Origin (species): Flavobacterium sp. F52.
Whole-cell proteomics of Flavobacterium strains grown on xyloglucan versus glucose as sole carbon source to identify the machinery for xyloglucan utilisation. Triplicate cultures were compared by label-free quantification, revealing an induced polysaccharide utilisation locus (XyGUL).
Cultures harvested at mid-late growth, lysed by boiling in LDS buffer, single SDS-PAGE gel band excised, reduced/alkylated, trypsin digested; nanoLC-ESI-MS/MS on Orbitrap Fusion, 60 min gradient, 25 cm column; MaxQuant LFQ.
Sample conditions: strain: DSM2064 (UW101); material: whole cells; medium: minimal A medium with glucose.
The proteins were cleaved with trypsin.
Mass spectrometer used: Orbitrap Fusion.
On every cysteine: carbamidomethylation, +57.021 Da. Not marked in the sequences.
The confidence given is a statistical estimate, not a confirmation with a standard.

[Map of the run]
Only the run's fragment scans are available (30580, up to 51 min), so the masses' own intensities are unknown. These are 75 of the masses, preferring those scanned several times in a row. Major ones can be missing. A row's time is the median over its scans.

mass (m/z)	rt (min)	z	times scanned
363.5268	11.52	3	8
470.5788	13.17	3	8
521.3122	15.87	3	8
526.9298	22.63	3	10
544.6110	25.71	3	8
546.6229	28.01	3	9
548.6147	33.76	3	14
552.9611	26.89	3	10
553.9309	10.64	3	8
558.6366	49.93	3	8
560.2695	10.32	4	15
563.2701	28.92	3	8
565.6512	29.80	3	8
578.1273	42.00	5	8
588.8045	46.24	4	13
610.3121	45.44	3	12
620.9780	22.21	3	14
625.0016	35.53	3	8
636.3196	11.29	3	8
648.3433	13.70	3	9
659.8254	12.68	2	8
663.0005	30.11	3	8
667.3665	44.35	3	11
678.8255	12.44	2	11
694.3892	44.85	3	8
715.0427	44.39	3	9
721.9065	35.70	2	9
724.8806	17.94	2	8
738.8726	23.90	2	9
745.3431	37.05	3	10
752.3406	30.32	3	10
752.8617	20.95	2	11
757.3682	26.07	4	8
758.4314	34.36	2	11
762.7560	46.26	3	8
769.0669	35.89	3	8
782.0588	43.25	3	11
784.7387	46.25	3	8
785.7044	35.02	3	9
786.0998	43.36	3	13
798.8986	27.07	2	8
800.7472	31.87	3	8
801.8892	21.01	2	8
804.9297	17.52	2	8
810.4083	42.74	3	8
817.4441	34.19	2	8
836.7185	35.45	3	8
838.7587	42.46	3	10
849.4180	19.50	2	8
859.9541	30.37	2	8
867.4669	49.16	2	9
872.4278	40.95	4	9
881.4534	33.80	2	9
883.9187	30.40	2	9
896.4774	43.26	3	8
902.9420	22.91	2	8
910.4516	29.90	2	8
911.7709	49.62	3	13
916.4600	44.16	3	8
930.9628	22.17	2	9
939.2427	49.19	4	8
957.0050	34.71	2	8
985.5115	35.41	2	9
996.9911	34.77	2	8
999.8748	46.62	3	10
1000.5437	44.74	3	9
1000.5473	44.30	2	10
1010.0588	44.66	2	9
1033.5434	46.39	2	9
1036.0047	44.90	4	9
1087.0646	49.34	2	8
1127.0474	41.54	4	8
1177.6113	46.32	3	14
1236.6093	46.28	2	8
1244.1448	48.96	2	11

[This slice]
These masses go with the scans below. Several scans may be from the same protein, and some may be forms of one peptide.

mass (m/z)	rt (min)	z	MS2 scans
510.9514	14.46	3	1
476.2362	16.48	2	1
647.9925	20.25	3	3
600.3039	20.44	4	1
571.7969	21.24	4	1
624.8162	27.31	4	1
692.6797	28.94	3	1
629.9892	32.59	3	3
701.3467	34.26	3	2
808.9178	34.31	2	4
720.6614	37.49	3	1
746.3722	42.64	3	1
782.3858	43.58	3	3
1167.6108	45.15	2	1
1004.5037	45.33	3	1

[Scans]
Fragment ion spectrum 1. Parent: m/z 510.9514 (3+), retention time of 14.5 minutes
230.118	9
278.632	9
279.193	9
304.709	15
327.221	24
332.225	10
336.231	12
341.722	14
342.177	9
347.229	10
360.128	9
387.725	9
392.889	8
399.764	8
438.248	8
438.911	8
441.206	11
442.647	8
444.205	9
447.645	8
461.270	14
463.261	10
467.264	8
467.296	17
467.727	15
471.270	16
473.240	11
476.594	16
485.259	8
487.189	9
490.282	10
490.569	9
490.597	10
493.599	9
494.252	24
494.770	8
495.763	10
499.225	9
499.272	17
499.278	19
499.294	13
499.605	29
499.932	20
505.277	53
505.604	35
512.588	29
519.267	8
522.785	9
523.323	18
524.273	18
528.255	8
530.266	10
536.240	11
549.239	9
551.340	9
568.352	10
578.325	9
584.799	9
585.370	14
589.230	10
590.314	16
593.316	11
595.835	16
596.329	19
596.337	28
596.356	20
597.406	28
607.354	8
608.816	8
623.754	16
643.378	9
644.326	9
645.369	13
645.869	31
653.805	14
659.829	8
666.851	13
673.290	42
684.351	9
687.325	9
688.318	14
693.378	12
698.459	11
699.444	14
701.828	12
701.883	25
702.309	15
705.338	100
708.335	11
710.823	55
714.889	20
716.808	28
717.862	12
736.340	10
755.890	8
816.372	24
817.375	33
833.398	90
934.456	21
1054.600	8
Peak labels: y3 347.229 | y4 461.270 | y5 590.314 | y6 705.338 | y7 833.398 | y8 934.456 | y8++ 467.727 | y9++ 524.273 | y12++ 701.883 | b5 597.406 | b6 698.459 | b8++ 471.270 | y6-H2O 687.325 | y6-NH3 688.318 | y7-NH3 816.372 | y12-NH3++ 693.378 | b4-NH3 467.296 | b12-NH3++ 684.351 | precursor-NH3+++ 505.277 | int ENLS 444.205
Ranking:
* KKLNLTQDENLSK (confidence 99%)
Protein: Response regulator receiver protein (NU08_3898, A0A444VUT3, Flavobacterium anhuiense)

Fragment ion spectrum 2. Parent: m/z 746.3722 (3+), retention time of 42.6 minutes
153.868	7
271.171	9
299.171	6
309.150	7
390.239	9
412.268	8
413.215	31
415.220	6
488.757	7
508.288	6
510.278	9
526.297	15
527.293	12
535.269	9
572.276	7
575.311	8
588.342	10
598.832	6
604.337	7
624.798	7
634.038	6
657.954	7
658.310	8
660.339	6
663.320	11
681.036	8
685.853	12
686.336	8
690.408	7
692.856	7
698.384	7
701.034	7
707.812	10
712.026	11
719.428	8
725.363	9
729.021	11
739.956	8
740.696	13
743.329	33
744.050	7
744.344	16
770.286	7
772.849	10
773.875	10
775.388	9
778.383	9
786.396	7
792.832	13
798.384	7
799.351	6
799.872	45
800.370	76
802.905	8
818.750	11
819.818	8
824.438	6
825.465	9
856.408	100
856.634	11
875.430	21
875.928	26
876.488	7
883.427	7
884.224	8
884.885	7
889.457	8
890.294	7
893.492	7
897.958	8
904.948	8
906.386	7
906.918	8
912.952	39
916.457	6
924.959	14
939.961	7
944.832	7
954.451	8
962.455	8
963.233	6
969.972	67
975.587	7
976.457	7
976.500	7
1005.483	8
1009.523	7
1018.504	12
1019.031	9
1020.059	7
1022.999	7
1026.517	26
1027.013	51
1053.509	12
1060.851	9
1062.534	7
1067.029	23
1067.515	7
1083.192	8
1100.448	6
Peak labels: y6 825.465 | y8++ 535.269 | y11++ 707.812 | y12++ 743.329 | y13++ 799.872 | y14++ 856.408 | y15++ 912.952 | y16++ 969.972 | y17++ 1026.517 | b3 299.171 | b4 413.215 | b5 526.297 | y18-NH3++ 1053.509 | b5-H2O 508.288 | precursor-NH3+++ 740.696 | y13++ isotope 800.370 | y17++ isotope 1027.013
Ranking:
* NALNILLADDDEDDRLFFK (confidence 99%)

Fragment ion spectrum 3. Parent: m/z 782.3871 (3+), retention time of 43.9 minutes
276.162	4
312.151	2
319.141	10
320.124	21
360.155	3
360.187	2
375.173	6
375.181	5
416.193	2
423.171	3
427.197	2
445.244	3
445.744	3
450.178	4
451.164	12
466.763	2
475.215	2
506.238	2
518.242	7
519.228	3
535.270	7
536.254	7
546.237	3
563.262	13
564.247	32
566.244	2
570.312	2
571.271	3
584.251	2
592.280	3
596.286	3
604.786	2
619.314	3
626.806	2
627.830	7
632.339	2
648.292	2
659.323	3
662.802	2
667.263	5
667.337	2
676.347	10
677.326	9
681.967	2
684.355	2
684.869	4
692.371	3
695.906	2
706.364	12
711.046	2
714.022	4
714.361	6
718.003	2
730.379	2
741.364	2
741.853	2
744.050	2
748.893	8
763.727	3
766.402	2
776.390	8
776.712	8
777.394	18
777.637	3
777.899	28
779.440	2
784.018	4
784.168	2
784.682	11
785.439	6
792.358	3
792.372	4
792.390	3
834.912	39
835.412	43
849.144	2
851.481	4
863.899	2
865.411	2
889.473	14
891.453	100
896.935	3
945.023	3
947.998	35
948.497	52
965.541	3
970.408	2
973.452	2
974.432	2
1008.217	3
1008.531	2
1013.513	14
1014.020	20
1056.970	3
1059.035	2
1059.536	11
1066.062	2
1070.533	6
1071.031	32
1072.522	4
Peak labels: none
Ranking: no peptide assigned
Seems to contain ions of: GFNMIIDGELDHLPEAAFNLK, 3+, precursor 782.05. Ions: b3 319.141 | b4 450.178 | b5 563.262 | b6 676.347 | y8 889.473

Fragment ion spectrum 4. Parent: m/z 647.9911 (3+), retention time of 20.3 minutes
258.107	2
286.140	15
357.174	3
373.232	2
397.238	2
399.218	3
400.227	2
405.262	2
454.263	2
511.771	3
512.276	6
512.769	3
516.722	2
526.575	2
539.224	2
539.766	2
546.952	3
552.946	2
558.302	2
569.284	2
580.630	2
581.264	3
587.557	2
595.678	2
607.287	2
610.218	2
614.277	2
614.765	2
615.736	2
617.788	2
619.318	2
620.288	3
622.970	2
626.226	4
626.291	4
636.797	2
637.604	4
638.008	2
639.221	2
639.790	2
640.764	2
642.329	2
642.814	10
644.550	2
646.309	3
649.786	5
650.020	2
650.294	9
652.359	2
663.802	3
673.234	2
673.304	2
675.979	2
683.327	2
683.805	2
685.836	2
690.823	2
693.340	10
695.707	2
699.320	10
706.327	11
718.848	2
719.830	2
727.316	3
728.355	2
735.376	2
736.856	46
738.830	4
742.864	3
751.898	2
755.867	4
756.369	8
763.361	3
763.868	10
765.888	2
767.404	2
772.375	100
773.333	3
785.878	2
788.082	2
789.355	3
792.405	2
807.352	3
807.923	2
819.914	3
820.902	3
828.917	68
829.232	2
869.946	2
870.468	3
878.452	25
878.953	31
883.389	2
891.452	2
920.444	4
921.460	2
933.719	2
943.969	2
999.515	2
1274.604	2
Peak labels: y4 512.276 | y8++ 511.771 | y9++ 569.284 | y10++ 642.814 | y11++ 693.340 | y12++ 736.856 | y13++ 772.375 | y14++ 828.917 | y14+++ 552.946 | y15++ 878.452 | b3 286.140 | b4 399.218 | y13-NH3++ 763.868 | y14-H2O++ 819.914 | y15-NH3++ 869.946 | int QE 258.107 | y15++ isotope 878.953
Ranking:
* GEVIASTFDREPQEHVK (confidence 99%)
Protein: Transcription termination factor Rho (rho, A0A444W5M3, Flavobacterium anhuiense)

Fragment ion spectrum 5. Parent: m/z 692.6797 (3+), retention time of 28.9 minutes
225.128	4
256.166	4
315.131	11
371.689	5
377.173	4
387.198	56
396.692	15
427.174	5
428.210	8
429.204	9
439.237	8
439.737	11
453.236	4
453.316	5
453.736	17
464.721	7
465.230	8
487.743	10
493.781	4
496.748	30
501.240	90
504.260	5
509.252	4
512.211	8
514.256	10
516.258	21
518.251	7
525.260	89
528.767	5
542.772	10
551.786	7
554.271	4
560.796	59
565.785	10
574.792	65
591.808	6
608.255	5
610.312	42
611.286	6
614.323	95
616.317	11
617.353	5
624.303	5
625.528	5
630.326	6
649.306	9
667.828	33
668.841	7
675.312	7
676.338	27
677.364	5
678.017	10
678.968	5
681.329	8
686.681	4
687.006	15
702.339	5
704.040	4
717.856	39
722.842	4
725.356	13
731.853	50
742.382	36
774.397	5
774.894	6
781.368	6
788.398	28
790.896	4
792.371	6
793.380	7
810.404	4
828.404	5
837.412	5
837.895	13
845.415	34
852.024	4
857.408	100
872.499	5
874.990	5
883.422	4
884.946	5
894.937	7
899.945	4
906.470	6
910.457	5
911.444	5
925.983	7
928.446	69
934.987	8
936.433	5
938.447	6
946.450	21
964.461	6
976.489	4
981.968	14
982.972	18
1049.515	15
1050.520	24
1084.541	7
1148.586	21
Peak labels: y3 387.198 | y4 501.240 | y5 614.323 | y6 742.382 | y6++ 371.689 | y7 857.408 | y7++ 429.204 | y8 928.446 | y8++ 464.721 | y9++ 514.256 | y10 1084.541 | y10++ 542.772 | y15++ 837.412 | y17++ 946.450 | y18++ 981.968 | b3 256.166 | b6 677.364 | b7 792.371 | b7++ 396.692 | b8++ 453.236 | b9++ 496.748 | b10 1049.515 | b10++ 525.260 | b11 1148.586 | b11++ 574.792 | b12++ 610.312 | b13++ 667.828 | b14++ 731.853 | b15++ 788.398 | b16++ 845.415 | y6-NH3 725.356 | y15-H2O++ 828.404 | b9-H2O++ 487.743 | b10-H2O++ 516.258 | b11-H2O++ 565.785 | b14-H2O++ 722.842 | b17-H2O++ 884.946 | precursor-H2O+++ 686.681 | precursor-NH3+++ 687.006 | int ADQ 315.131 | int ADQL 428.210
Ranking:
* IAAFHHDLSGVADQLNPDR (confidence 99%)

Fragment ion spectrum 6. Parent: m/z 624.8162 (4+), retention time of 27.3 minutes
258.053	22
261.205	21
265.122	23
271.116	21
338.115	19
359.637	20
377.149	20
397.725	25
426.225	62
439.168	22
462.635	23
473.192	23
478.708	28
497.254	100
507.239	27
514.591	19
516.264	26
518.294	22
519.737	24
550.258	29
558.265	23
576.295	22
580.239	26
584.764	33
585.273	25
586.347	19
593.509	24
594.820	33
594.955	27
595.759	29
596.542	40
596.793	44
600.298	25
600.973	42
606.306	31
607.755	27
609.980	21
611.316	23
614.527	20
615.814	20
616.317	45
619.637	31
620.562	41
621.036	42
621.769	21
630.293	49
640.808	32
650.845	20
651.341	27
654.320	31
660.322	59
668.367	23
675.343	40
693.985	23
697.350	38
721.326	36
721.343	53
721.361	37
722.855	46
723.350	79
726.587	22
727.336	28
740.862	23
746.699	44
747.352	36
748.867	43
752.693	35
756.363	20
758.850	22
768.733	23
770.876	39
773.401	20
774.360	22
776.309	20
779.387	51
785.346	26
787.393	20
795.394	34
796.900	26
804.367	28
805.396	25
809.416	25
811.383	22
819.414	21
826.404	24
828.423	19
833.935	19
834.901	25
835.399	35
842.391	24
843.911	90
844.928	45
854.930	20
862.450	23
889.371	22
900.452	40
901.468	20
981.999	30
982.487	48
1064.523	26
Peak labels: y3 426.225 | y4 497.254 | y5 660.322 | y6 774.360 | y10++ 630.293 | y12++ 722.855 | y13++ 779.387 | y14++ 843.911 | y15++ 900.452 | y16++ 981.999 | y19++++ 596.542 | b5 697.350 | b13++ 805.396 | y10-NH3++ 621.769 | y13-NH3++ 770.876 | y14-H2O++ 834.901 | y14-NH3++ 835.399 | b11-NH3++ 675.343 | b13-NH3++ 796.900 | precursor-NH3++++ 620.562 | y19++++ isotope 596.793 | y12++ isotope 723.350
Ranking:
* LKEYYLELGKEENLNYAHNR (confidence 99%)

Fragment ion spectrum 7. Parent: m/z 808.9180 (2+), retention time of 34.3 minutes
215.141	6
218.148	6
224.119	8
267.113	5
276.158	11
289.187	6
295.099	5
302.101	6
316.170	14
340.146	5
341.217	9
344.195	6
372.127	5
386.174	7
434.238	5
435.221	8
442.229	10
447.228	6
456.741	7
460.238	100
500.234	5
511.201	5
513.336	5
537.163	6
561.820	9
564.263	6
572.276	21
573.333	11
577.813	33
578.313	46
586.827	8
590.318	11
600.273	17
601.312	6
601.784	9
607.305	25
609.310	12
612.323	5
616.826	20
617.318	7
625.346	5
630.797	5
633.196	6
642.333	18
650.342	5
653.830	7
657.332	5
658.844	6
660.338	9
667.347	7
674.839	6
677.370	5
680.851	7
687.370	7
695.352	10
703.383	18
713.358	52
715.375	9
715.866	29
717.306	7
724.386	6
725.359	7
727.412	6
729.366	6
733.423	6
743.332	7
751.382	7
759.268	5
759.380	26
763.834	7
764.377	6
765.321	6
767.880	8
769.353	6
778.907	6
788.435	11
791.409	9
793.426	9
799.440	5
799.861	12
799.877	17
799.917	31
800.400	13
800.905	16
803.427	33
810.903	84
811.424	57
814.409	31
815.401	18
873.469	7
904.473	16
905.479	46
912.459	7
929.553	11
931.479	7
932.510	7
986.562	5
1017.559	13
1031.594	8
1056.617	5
Peak labels: y2 276.158 | y4 460.238 | y5 607.305 | y7 803.427 | y8 904.473 | y9 1017.559 | y10++ 577.813 | y11++ 642.333 | y12++ 715.866 | y13++ 759.380 | b5 600.273 | b6 713.358 | b7 814.409 | y4-H2O 442.229 | b6-H2O 695.352 | b8-H2O++ 447.228 | a5 572.276 | precursor-H2O++ 799.917 | precursor-NH3++ 800.400 | int PVF 344.195 | y10++ isotope 578.313 | precursor-NH3++ isotope 800.905
Ranking:
* VSFEHLTPVFPSEK (confidence 99%)
Protein: Transcription termination factor Rho (rho, A0A444W5M3, Flavobacterium anhuiense)

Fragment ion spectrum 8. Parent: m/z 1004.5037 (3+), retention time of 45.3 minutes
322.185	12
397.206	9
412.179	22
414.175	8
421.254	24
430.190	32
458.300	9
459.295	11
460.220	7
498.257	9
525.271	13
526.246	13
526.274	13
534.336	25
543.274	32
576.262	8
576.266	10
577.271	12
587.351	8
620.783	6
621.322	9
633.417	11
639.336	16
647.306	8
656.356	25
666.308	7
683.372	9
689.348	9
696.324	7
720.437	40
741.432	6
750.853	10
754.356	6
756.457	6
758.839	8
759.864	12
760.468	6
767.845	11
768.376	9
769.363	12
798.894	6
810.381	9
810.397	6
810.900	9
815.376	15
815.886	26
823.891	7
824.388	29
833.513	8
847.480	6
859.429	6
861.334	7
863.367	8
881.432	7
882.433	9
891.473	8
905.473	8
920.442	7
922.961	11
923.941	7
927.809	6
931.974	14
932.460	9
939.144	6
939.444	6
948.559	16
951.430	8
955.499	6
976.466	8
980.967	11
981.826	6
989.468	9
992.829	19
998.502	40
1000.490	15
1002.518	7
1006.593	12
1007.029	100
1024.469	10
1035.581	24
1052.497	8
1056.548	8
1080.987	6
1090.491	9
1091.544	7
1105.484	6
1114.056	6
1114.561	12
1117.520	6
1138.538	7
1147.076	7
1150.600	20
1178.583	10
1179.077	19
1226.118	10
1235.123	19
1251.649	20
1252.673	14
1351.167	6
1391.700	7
Peak labels: y2 322.185 | y3 421.254 | y4 534.336 | y5 633.417 | y6 720.437 | y7 833.513 | y8 948.559 | y9 1035.581 | y10 1150.600 | y11 1251.649 | y18++ 1056.548 | y19++ 1114.056 | y20++ 1178.583 | y21++ 1235.123 | y24++ 1391.700 | b4 430.190 | b5 543.274 | b6 656.356 | b13++ 767.845 | b14++ 824.388 | y21-H2O++ 1226.118 | b4-H2O 412.179 | b5-H2O 525.271 | b5-NH3 526.246 | b6-NH3 639.336 | b7-NH3 768.376 | b8-H2O 882.433 | b11-H2O++ 620.783 | b13-H2O++ 758.839 | b14-H2O++ 815.376 | b14-NH3++ 815.886 | b19-H2O++ 1080.987 | precursor-H2O+++ 998.502 | int VLVF 459.295 | y19++ isotope 1114.561 | y20++ isotope 1179.077
Ranking:
* QTAEILEN[Deamidated]DKDFELLTDSDLSVLVFR (confidence 90%)

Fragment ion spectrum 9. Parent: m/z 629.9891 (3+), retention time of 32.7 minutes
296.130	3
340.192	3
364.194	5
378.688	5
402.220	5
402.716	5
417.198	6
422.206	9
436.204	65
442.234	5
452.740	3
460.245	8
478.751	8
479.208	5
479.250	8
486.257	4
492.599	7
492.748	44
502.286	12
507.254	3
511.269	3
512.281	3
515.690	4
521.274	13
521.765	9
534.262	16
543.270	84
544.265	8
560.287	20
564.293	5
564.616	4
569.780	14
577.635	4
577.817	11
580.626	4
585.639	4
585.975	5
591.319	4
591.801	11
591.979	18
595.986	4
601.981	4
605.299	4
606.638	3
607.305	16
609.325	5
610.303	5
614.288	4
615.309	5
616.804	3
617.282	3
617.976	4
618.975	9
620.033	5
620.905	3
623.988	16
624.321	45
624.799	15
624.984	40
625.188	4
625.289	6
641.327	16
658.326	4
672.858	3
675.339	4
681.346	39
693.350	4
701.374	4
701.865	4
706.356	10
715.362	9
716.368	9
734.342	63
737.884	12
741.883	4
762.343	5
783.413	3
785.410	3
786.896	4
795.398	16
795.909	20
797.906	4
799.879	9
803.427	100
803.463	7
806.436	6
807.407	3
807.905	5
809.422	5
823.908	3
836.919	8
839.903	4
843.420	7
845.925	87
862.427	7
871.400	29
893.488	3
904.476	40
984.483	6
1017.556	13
Compared with scan 7, this peptide measures about 271.12 Da heavier. The peaks in common include that scan's y5, y7, y8, y9 and y10++. Moved by the same mass: that scan's b5 to 871.400 (b7 here), b6 to 984.483 (b8 here).
Peak labels: y5 607.305 | y7 803.427 | y7++ 402.220 | y8 904.476 | y8++ 452.740 | y9 1017.556 | y10++ 577.817 | b5 605.299 | b6 734.342 | b7 871.400 | b7++ 436.204 | b8 984.483 | b8++ 492.748 | b9++ 543.270 | b10++ 591.801 | b11++ 641.327 | y7-H2O 785.410 | b9-H2O++ 534.262 | b12-NH3++ 706.356 | b14-H2O++ 797.906 | b15-H2O++ 862.427 | precursor-H2O+++ 623.988 | precursor-NH3+++ 624.321
Ranking:
* DRVSFEHLTPVFPSEK (confidence 99%)
Protein: Transcription termination factor Rho (rho, A0A444W5M3, Flavobacterium anhuiense)

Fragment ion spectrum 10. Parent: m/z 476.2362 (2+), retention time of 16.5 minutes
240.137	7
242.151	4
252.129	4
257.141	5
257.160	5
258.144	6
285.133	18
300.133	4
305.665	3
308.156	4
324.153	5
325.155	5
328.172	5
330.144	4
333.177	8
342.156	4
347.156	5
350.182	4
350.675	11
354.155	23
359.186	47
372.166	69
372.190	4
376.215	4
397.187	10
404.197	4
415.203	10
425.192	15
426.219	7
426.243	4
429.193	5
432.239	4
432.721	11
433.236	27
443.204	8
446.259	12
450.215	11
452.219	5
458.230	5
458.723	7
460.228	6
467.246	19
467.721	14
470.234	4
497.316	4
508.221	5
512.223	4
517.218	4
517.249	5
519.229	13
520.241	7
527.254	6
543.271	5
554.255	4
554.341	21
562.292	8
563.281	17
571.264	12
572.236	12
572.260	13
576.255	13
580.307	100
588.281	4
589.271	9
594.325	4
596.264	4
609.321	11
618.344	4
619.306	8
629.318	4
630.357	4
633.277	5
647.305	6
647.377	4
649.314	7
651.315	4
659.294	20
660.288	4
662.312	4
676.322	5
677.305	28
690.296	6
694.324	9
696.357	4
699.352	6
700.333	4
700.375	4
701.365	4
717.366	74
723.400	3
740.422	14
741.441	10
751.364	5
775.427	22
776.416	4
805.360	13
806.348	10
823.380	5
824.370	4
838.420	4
Peak labels: y3 376.215 | y4 433.236 | y5 580.307 | y6 717.366 | y6++ 359.186 | y7++ 432.721 | b3 372.166 | b4 519.229 | b5 576.255 | b6 677.305 | b7 805.360 | y2-H2O 257.160 | y2-NH3 258.144 | y5-H2O 562.292 | y5-NH3 563.281 | y6-H2O 699.352 | y6-NH3 700.333 | y6-H2O++ 350.182 | y6-NH3++ 350.675 | b3-H2O 354.155 | b6-H2O 659.294 | precursor-NH3++ 467.721 | int FH-CO 257.141 | int FH 285.133 | int HFG 342.156 | int HFGT 443.204
Ranking:
* SFHFGTQK (confidence 99%)

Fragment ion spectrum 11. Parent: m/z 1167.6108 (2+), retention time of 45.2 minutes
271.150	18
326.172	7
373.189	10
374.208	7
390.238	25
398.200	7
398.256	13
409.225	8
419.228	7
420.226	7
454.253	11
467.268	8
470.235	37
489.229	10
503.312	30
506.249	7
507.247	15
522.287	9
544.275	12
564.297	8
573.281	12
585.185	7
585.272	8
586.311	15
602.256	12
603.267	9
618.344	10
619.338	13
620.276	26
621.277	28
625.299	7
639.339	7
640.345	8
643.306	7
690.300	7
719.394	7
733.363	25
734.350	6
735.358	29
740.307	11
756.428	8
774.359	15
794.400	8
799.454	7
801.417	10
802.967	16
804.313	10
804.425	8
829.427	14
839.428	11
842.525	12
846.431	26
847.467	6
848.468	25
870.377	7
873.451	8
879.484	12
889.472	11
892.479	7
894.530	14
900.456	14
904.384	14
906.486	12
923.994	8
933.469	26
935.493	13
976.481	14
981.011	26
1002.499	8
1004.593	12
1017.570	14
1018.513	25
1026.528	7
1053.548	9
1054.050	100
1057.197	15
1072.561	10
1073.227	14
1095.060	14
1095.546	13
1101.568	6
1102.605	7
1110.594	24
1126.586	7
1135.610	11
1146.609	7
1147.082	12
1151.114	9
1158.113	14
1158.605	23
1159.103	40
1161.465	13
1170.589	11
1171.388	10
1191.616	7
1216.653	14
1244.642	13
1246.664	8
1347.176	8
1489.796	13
Peak labels: none
Ranking: not identified
Seems to contain ions of: DIPYMLISSVAQQGLTDLKDK, 2+, precursor 1168.11. Ions: b3 326.172 | y5 618.344 | b5 620.276 | y6 719.394 | b6 733.363 | b8 933.469 | y11 1216.653

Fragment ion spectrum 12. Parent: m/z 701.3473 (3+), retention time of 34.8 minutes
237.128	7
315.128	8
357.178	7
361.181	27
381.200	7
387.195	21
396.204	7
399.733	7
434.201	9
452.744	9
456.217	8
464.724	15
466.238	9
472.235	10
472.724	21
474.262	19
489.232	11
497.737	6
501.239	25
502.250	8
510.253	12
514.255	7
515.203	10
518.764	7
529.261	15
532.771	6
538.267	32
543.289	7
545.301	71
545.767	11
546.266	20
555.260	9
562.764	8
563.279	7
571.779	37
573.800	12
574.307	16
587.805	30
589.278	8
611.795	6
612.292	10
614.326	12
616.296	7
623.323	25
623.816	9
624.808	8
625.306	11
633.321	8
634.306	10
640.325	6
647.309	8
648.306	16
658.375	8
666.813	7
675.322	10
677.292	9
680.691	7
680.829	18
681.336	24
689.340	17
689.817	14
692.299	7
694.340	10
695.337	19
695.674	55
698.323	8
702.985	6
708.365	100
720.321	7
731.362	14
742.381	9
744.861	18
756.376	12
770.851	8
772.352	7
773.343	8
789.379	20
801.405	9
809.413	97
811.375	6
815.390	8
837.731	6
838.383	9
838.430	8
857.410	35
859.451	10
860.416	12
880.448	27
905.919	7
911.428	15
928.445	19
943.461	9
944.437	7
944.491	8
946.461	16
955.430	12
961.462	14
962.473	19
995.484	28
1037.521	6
Relative to scan 5, this peptide measures about 26.00 Da heavier. Shared peaks include scan 5's y4, y5, y6, y7, y8, y8++, y9++ and y17++. Shifted by that mass, divided by the ion's charge: that scan's b8++ to 466.238, b10++ to 538.267, b11++ to 587.805, b12++ to 623.323, b13++ to 680.829.
Peak labels: y3 387.195 | y4 501.239 | y5 614.326 | y6 742.381 | y7 857.410 | y8 928.445 | y8++ 464.724 | y9++ 514.255 | y17++ 946.461 | b8++ 466.238 | b10++ 538.267 | b11++ 587.805 | b12++ 623.323 | b13++ 680.829 | b14++ 744.861 | b15++ 801.405 | y8-NH3 911.428 | y8-NH3++ 456.217 | y12-NH3++ 634.306 | b10-H2O++ 529.261 | precursor-H2O+++ 695.337 | precursor-NH3+++ 695.674 | int ADQ 315.128 | int DQL 357.178 | b13++ isotope 681.336
Ranking:
* [Delta:H(2)C(2)]-IAAFHHDLSGVADQLNPDR (confidence 70%)

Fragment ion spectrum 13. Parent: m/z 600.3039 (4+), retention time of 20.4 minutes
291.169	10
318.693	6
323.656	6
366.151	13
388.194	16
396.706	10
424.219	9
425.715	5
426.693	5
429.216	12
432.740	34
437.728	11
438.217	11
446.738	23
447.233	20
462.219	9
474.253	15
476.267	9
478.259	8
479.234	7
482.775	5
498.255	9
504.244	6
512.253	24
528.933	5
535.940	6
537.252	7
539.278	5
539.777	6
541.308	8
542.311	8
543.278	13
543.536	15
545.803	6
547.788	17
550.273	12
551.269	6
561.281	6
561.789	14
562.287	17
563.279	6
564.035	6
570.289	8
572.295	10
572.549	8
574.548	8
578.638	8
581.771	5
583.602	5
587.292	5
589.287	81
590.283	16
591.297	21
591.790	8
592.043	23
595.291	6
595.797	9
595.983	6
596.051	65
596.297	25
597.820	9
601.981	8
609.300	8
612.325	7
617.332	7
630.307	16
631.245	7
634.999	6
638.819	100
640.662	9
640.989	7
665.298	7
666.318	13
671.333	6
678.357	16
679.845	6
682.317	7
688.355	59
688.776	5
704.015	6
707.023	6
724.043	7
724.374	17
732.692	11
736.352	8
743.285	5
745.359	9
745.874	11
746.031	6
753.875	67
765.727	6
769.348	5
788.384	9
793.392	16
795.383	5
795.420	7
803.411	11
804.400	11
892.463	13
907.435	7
Peak labels: y3 291.169 | y5 541.308 | y6 678.357 | y7++ 396.706 | y8 907.435 | y11++ 589.287 | y12++ 638.819 | y13++ 688.355 | y14++ 753.875 | y15++ 803.411 | y15+++ 535.940 | y16+++ 578.638 | y18+++ 640.662 | y20+++ 724.043 | b3 366.151 | b4 479.234 | b5 550.273 | b6 665.298 | b7 793.392 | b8 892.463 | b8++ 446.738 | b9++ 512.253 | b10++ 561.789 | y12-NH3++ 630.307 | y13-NH3++ 679.845 | y14-NH3++ 745.359 | b7-H2O++ 388.194 | b8-H2O++ 437.728 | b8-NH3++ 438.217 | b15-NH3++ 795.383 | precursor-H2O++++ 595.797 | precursor-NH3++++ 596.051 | b10++ isotope 562.287 | precursor-NH3++++ isotope 596.297 | y20+++ isotope 724.374
Ranking:
* NNHLADKVMVVGNVDNHHLSGK (confidence 99%)

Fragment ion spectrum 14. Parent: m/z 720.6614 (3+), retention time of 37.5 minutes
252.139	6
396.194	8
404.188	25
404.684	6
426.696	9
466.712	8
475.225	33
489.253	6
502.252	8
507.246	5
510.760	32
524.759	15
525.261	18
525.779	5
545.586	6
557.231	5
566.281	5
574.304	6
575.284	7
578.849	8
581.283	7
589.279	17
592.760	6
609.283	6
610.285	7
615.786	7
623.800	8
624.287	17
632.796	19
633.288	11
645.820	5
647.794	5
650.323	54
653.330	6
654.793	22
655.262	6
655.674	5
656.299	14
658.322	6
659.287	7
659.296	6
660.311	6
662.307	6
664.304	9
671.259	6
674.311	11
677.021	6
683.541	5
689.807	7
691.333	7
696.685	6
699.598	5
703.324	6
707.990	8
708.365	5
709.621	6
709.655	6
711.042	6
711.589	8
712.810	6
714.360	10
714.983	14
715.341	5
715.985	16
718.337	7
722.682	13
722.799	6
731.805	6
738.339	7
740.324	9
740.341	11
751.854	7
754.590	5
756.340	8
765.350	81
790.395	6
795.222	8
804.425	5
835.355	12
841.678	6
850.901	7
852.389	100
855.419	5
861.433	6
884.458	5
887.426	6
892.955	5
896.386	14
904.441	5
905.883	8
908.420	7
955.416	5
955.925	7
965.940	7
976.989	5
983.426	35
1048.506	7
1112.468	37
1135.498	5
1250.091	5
Peak labels: y3 404.188 | y5 650.323 | y6 765.350 | y7 896.386 | y8 983.426 | y9 1112.468 | y11++ 654.793 | b6 738.339 | b7 852.389 | b7++ 426.696 | b8++ 475.225 | b9 1048.506 | b9++ 524.759 | b10++ 589.279 | b11++ 632.796 | y5-NH3 633.288 | b7-NH3 835.355 | b8-NH3++ 466.712 | b11-H2O++ 623.800 | b11-NH3++ 624.287 | b12-NH3++ 689.807 | precursor-NH3+++ 714.983 | b9++ isotope 525.261
Ranking:
* KYLSDMNPVESMDFVNDR (confidence 99%)
Protein: Transcription termination factor Rho (rho, A0A444W5M3, Flavobacterium anhuiense)

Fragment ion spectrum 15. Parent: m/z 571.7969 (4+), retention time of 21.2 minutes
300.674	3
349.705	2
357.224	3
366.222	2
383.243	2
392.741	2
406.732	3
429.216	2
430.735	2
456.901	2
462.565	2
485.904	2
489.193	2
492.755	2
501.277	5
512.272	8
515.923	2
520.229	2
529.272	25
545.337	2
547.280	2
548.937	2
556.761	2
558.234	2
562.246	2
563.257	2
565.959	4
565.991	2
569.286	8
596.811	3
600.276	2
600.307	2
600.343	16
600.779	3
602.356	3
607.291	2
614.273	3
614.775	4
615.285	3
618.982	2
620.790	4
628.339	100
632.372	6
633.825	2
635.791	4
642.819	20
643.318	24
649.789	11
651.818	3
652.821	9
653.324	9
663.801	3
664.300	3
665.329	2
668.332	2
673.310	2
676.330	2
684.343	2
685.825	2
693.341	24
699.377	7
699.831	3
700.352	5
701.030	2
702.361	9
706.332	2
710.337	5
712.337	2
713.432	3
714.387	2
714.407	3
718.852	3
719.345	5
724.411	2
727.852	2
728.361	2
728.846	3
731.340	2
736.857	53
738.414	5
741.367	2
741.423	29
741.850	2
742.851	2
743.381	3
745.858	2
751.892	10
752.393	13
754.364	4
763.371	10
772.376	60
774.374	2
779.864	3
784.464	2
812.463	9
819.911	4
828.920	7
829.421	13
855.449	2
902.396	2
Against scan 4, this peptide measures about 342.21 Da heavier. Recurring here: scan 4's y9++, y10++, y11++, y12++, y13++ and y14++. Shifted by that mass: scan 4's b3 to 628.339 (b6 here), b4 to 741.423 (b7 here).
Peak labels: y3 383.243 | y9++ 569.286 | y10++ 642.819 | y11++ 693.341 | y11+++ 462.565 | y12++ 736.857 | y13++ 772.376 | y14++ 828.920 | b5 529.272 | b6 628.339 | b7 741.423 | b8 812.463 | b8++ 406.732 | y11-H2O++ 684.343 | y12-H2O++ 727.852 | y13-H2O++ 763.371 | y14-H2O++ 819.911 | a5 501.277 | a6 600.343 | a7 713.432 | a8 784.464 | y10++ isotope 643.318 | y14++ isotope 829.421
Ranking:
* SVRGEVIASTFDREPQEHVK (confidence 90%)
Protein: Transcription termination factor Rho (rho, A0A444W5M3, Flavobacterium anhuiense)

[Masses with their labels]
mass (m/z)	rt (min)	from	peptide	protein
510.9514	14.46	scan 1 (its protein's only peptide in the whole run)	KKLNLTQDENLSK	Response regulator receiver protein (A0A444VUT3) (rests on one peptide)
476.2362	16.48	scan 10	SFHFGTQK	-
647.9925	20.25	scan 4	GEVIASTFDREPQEHVK	rho
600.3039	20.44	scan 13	NNHLADKVMVVGNVDNHHLSGK	-
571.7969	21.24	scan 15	SVRGEVIASTFDREPQEHVK	rho
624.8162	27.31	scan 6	LKEYYLELGKEENLNYAHNR	-
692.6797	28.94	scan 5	IAAFHHDLSGVADQLNPDR	-
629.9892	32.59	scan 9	DRVSFEHLTPVFPSEK	rho
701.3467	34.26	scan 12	[Delta:H(2)C(2)]-IAAFHHDLSGVADQLNPDR (uncertain)	-
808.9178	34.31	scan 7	VSFEHLTPVFPSEK	rho
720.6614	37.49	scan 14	KYLSDMNPVESMDFVNDR	rho
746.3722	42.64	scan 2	NALNILLADDDEDDRLFFK	-
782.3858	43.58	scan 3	unknown	-
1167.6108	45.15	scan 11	unknown	-
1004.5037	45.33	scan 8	QTAEILEN[Deamidated]DKDFELLTDSDLSVLVFR	-

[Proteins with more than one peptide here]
- Scans 4, 7, 9, 14 and 15: 5 peptides of Transcription termination factor Rho (rho, A0A444W5M3, Flavobacterium anhuiense). These scans cover residues 327-342, 417-436 and 580-597 of its 613 residues.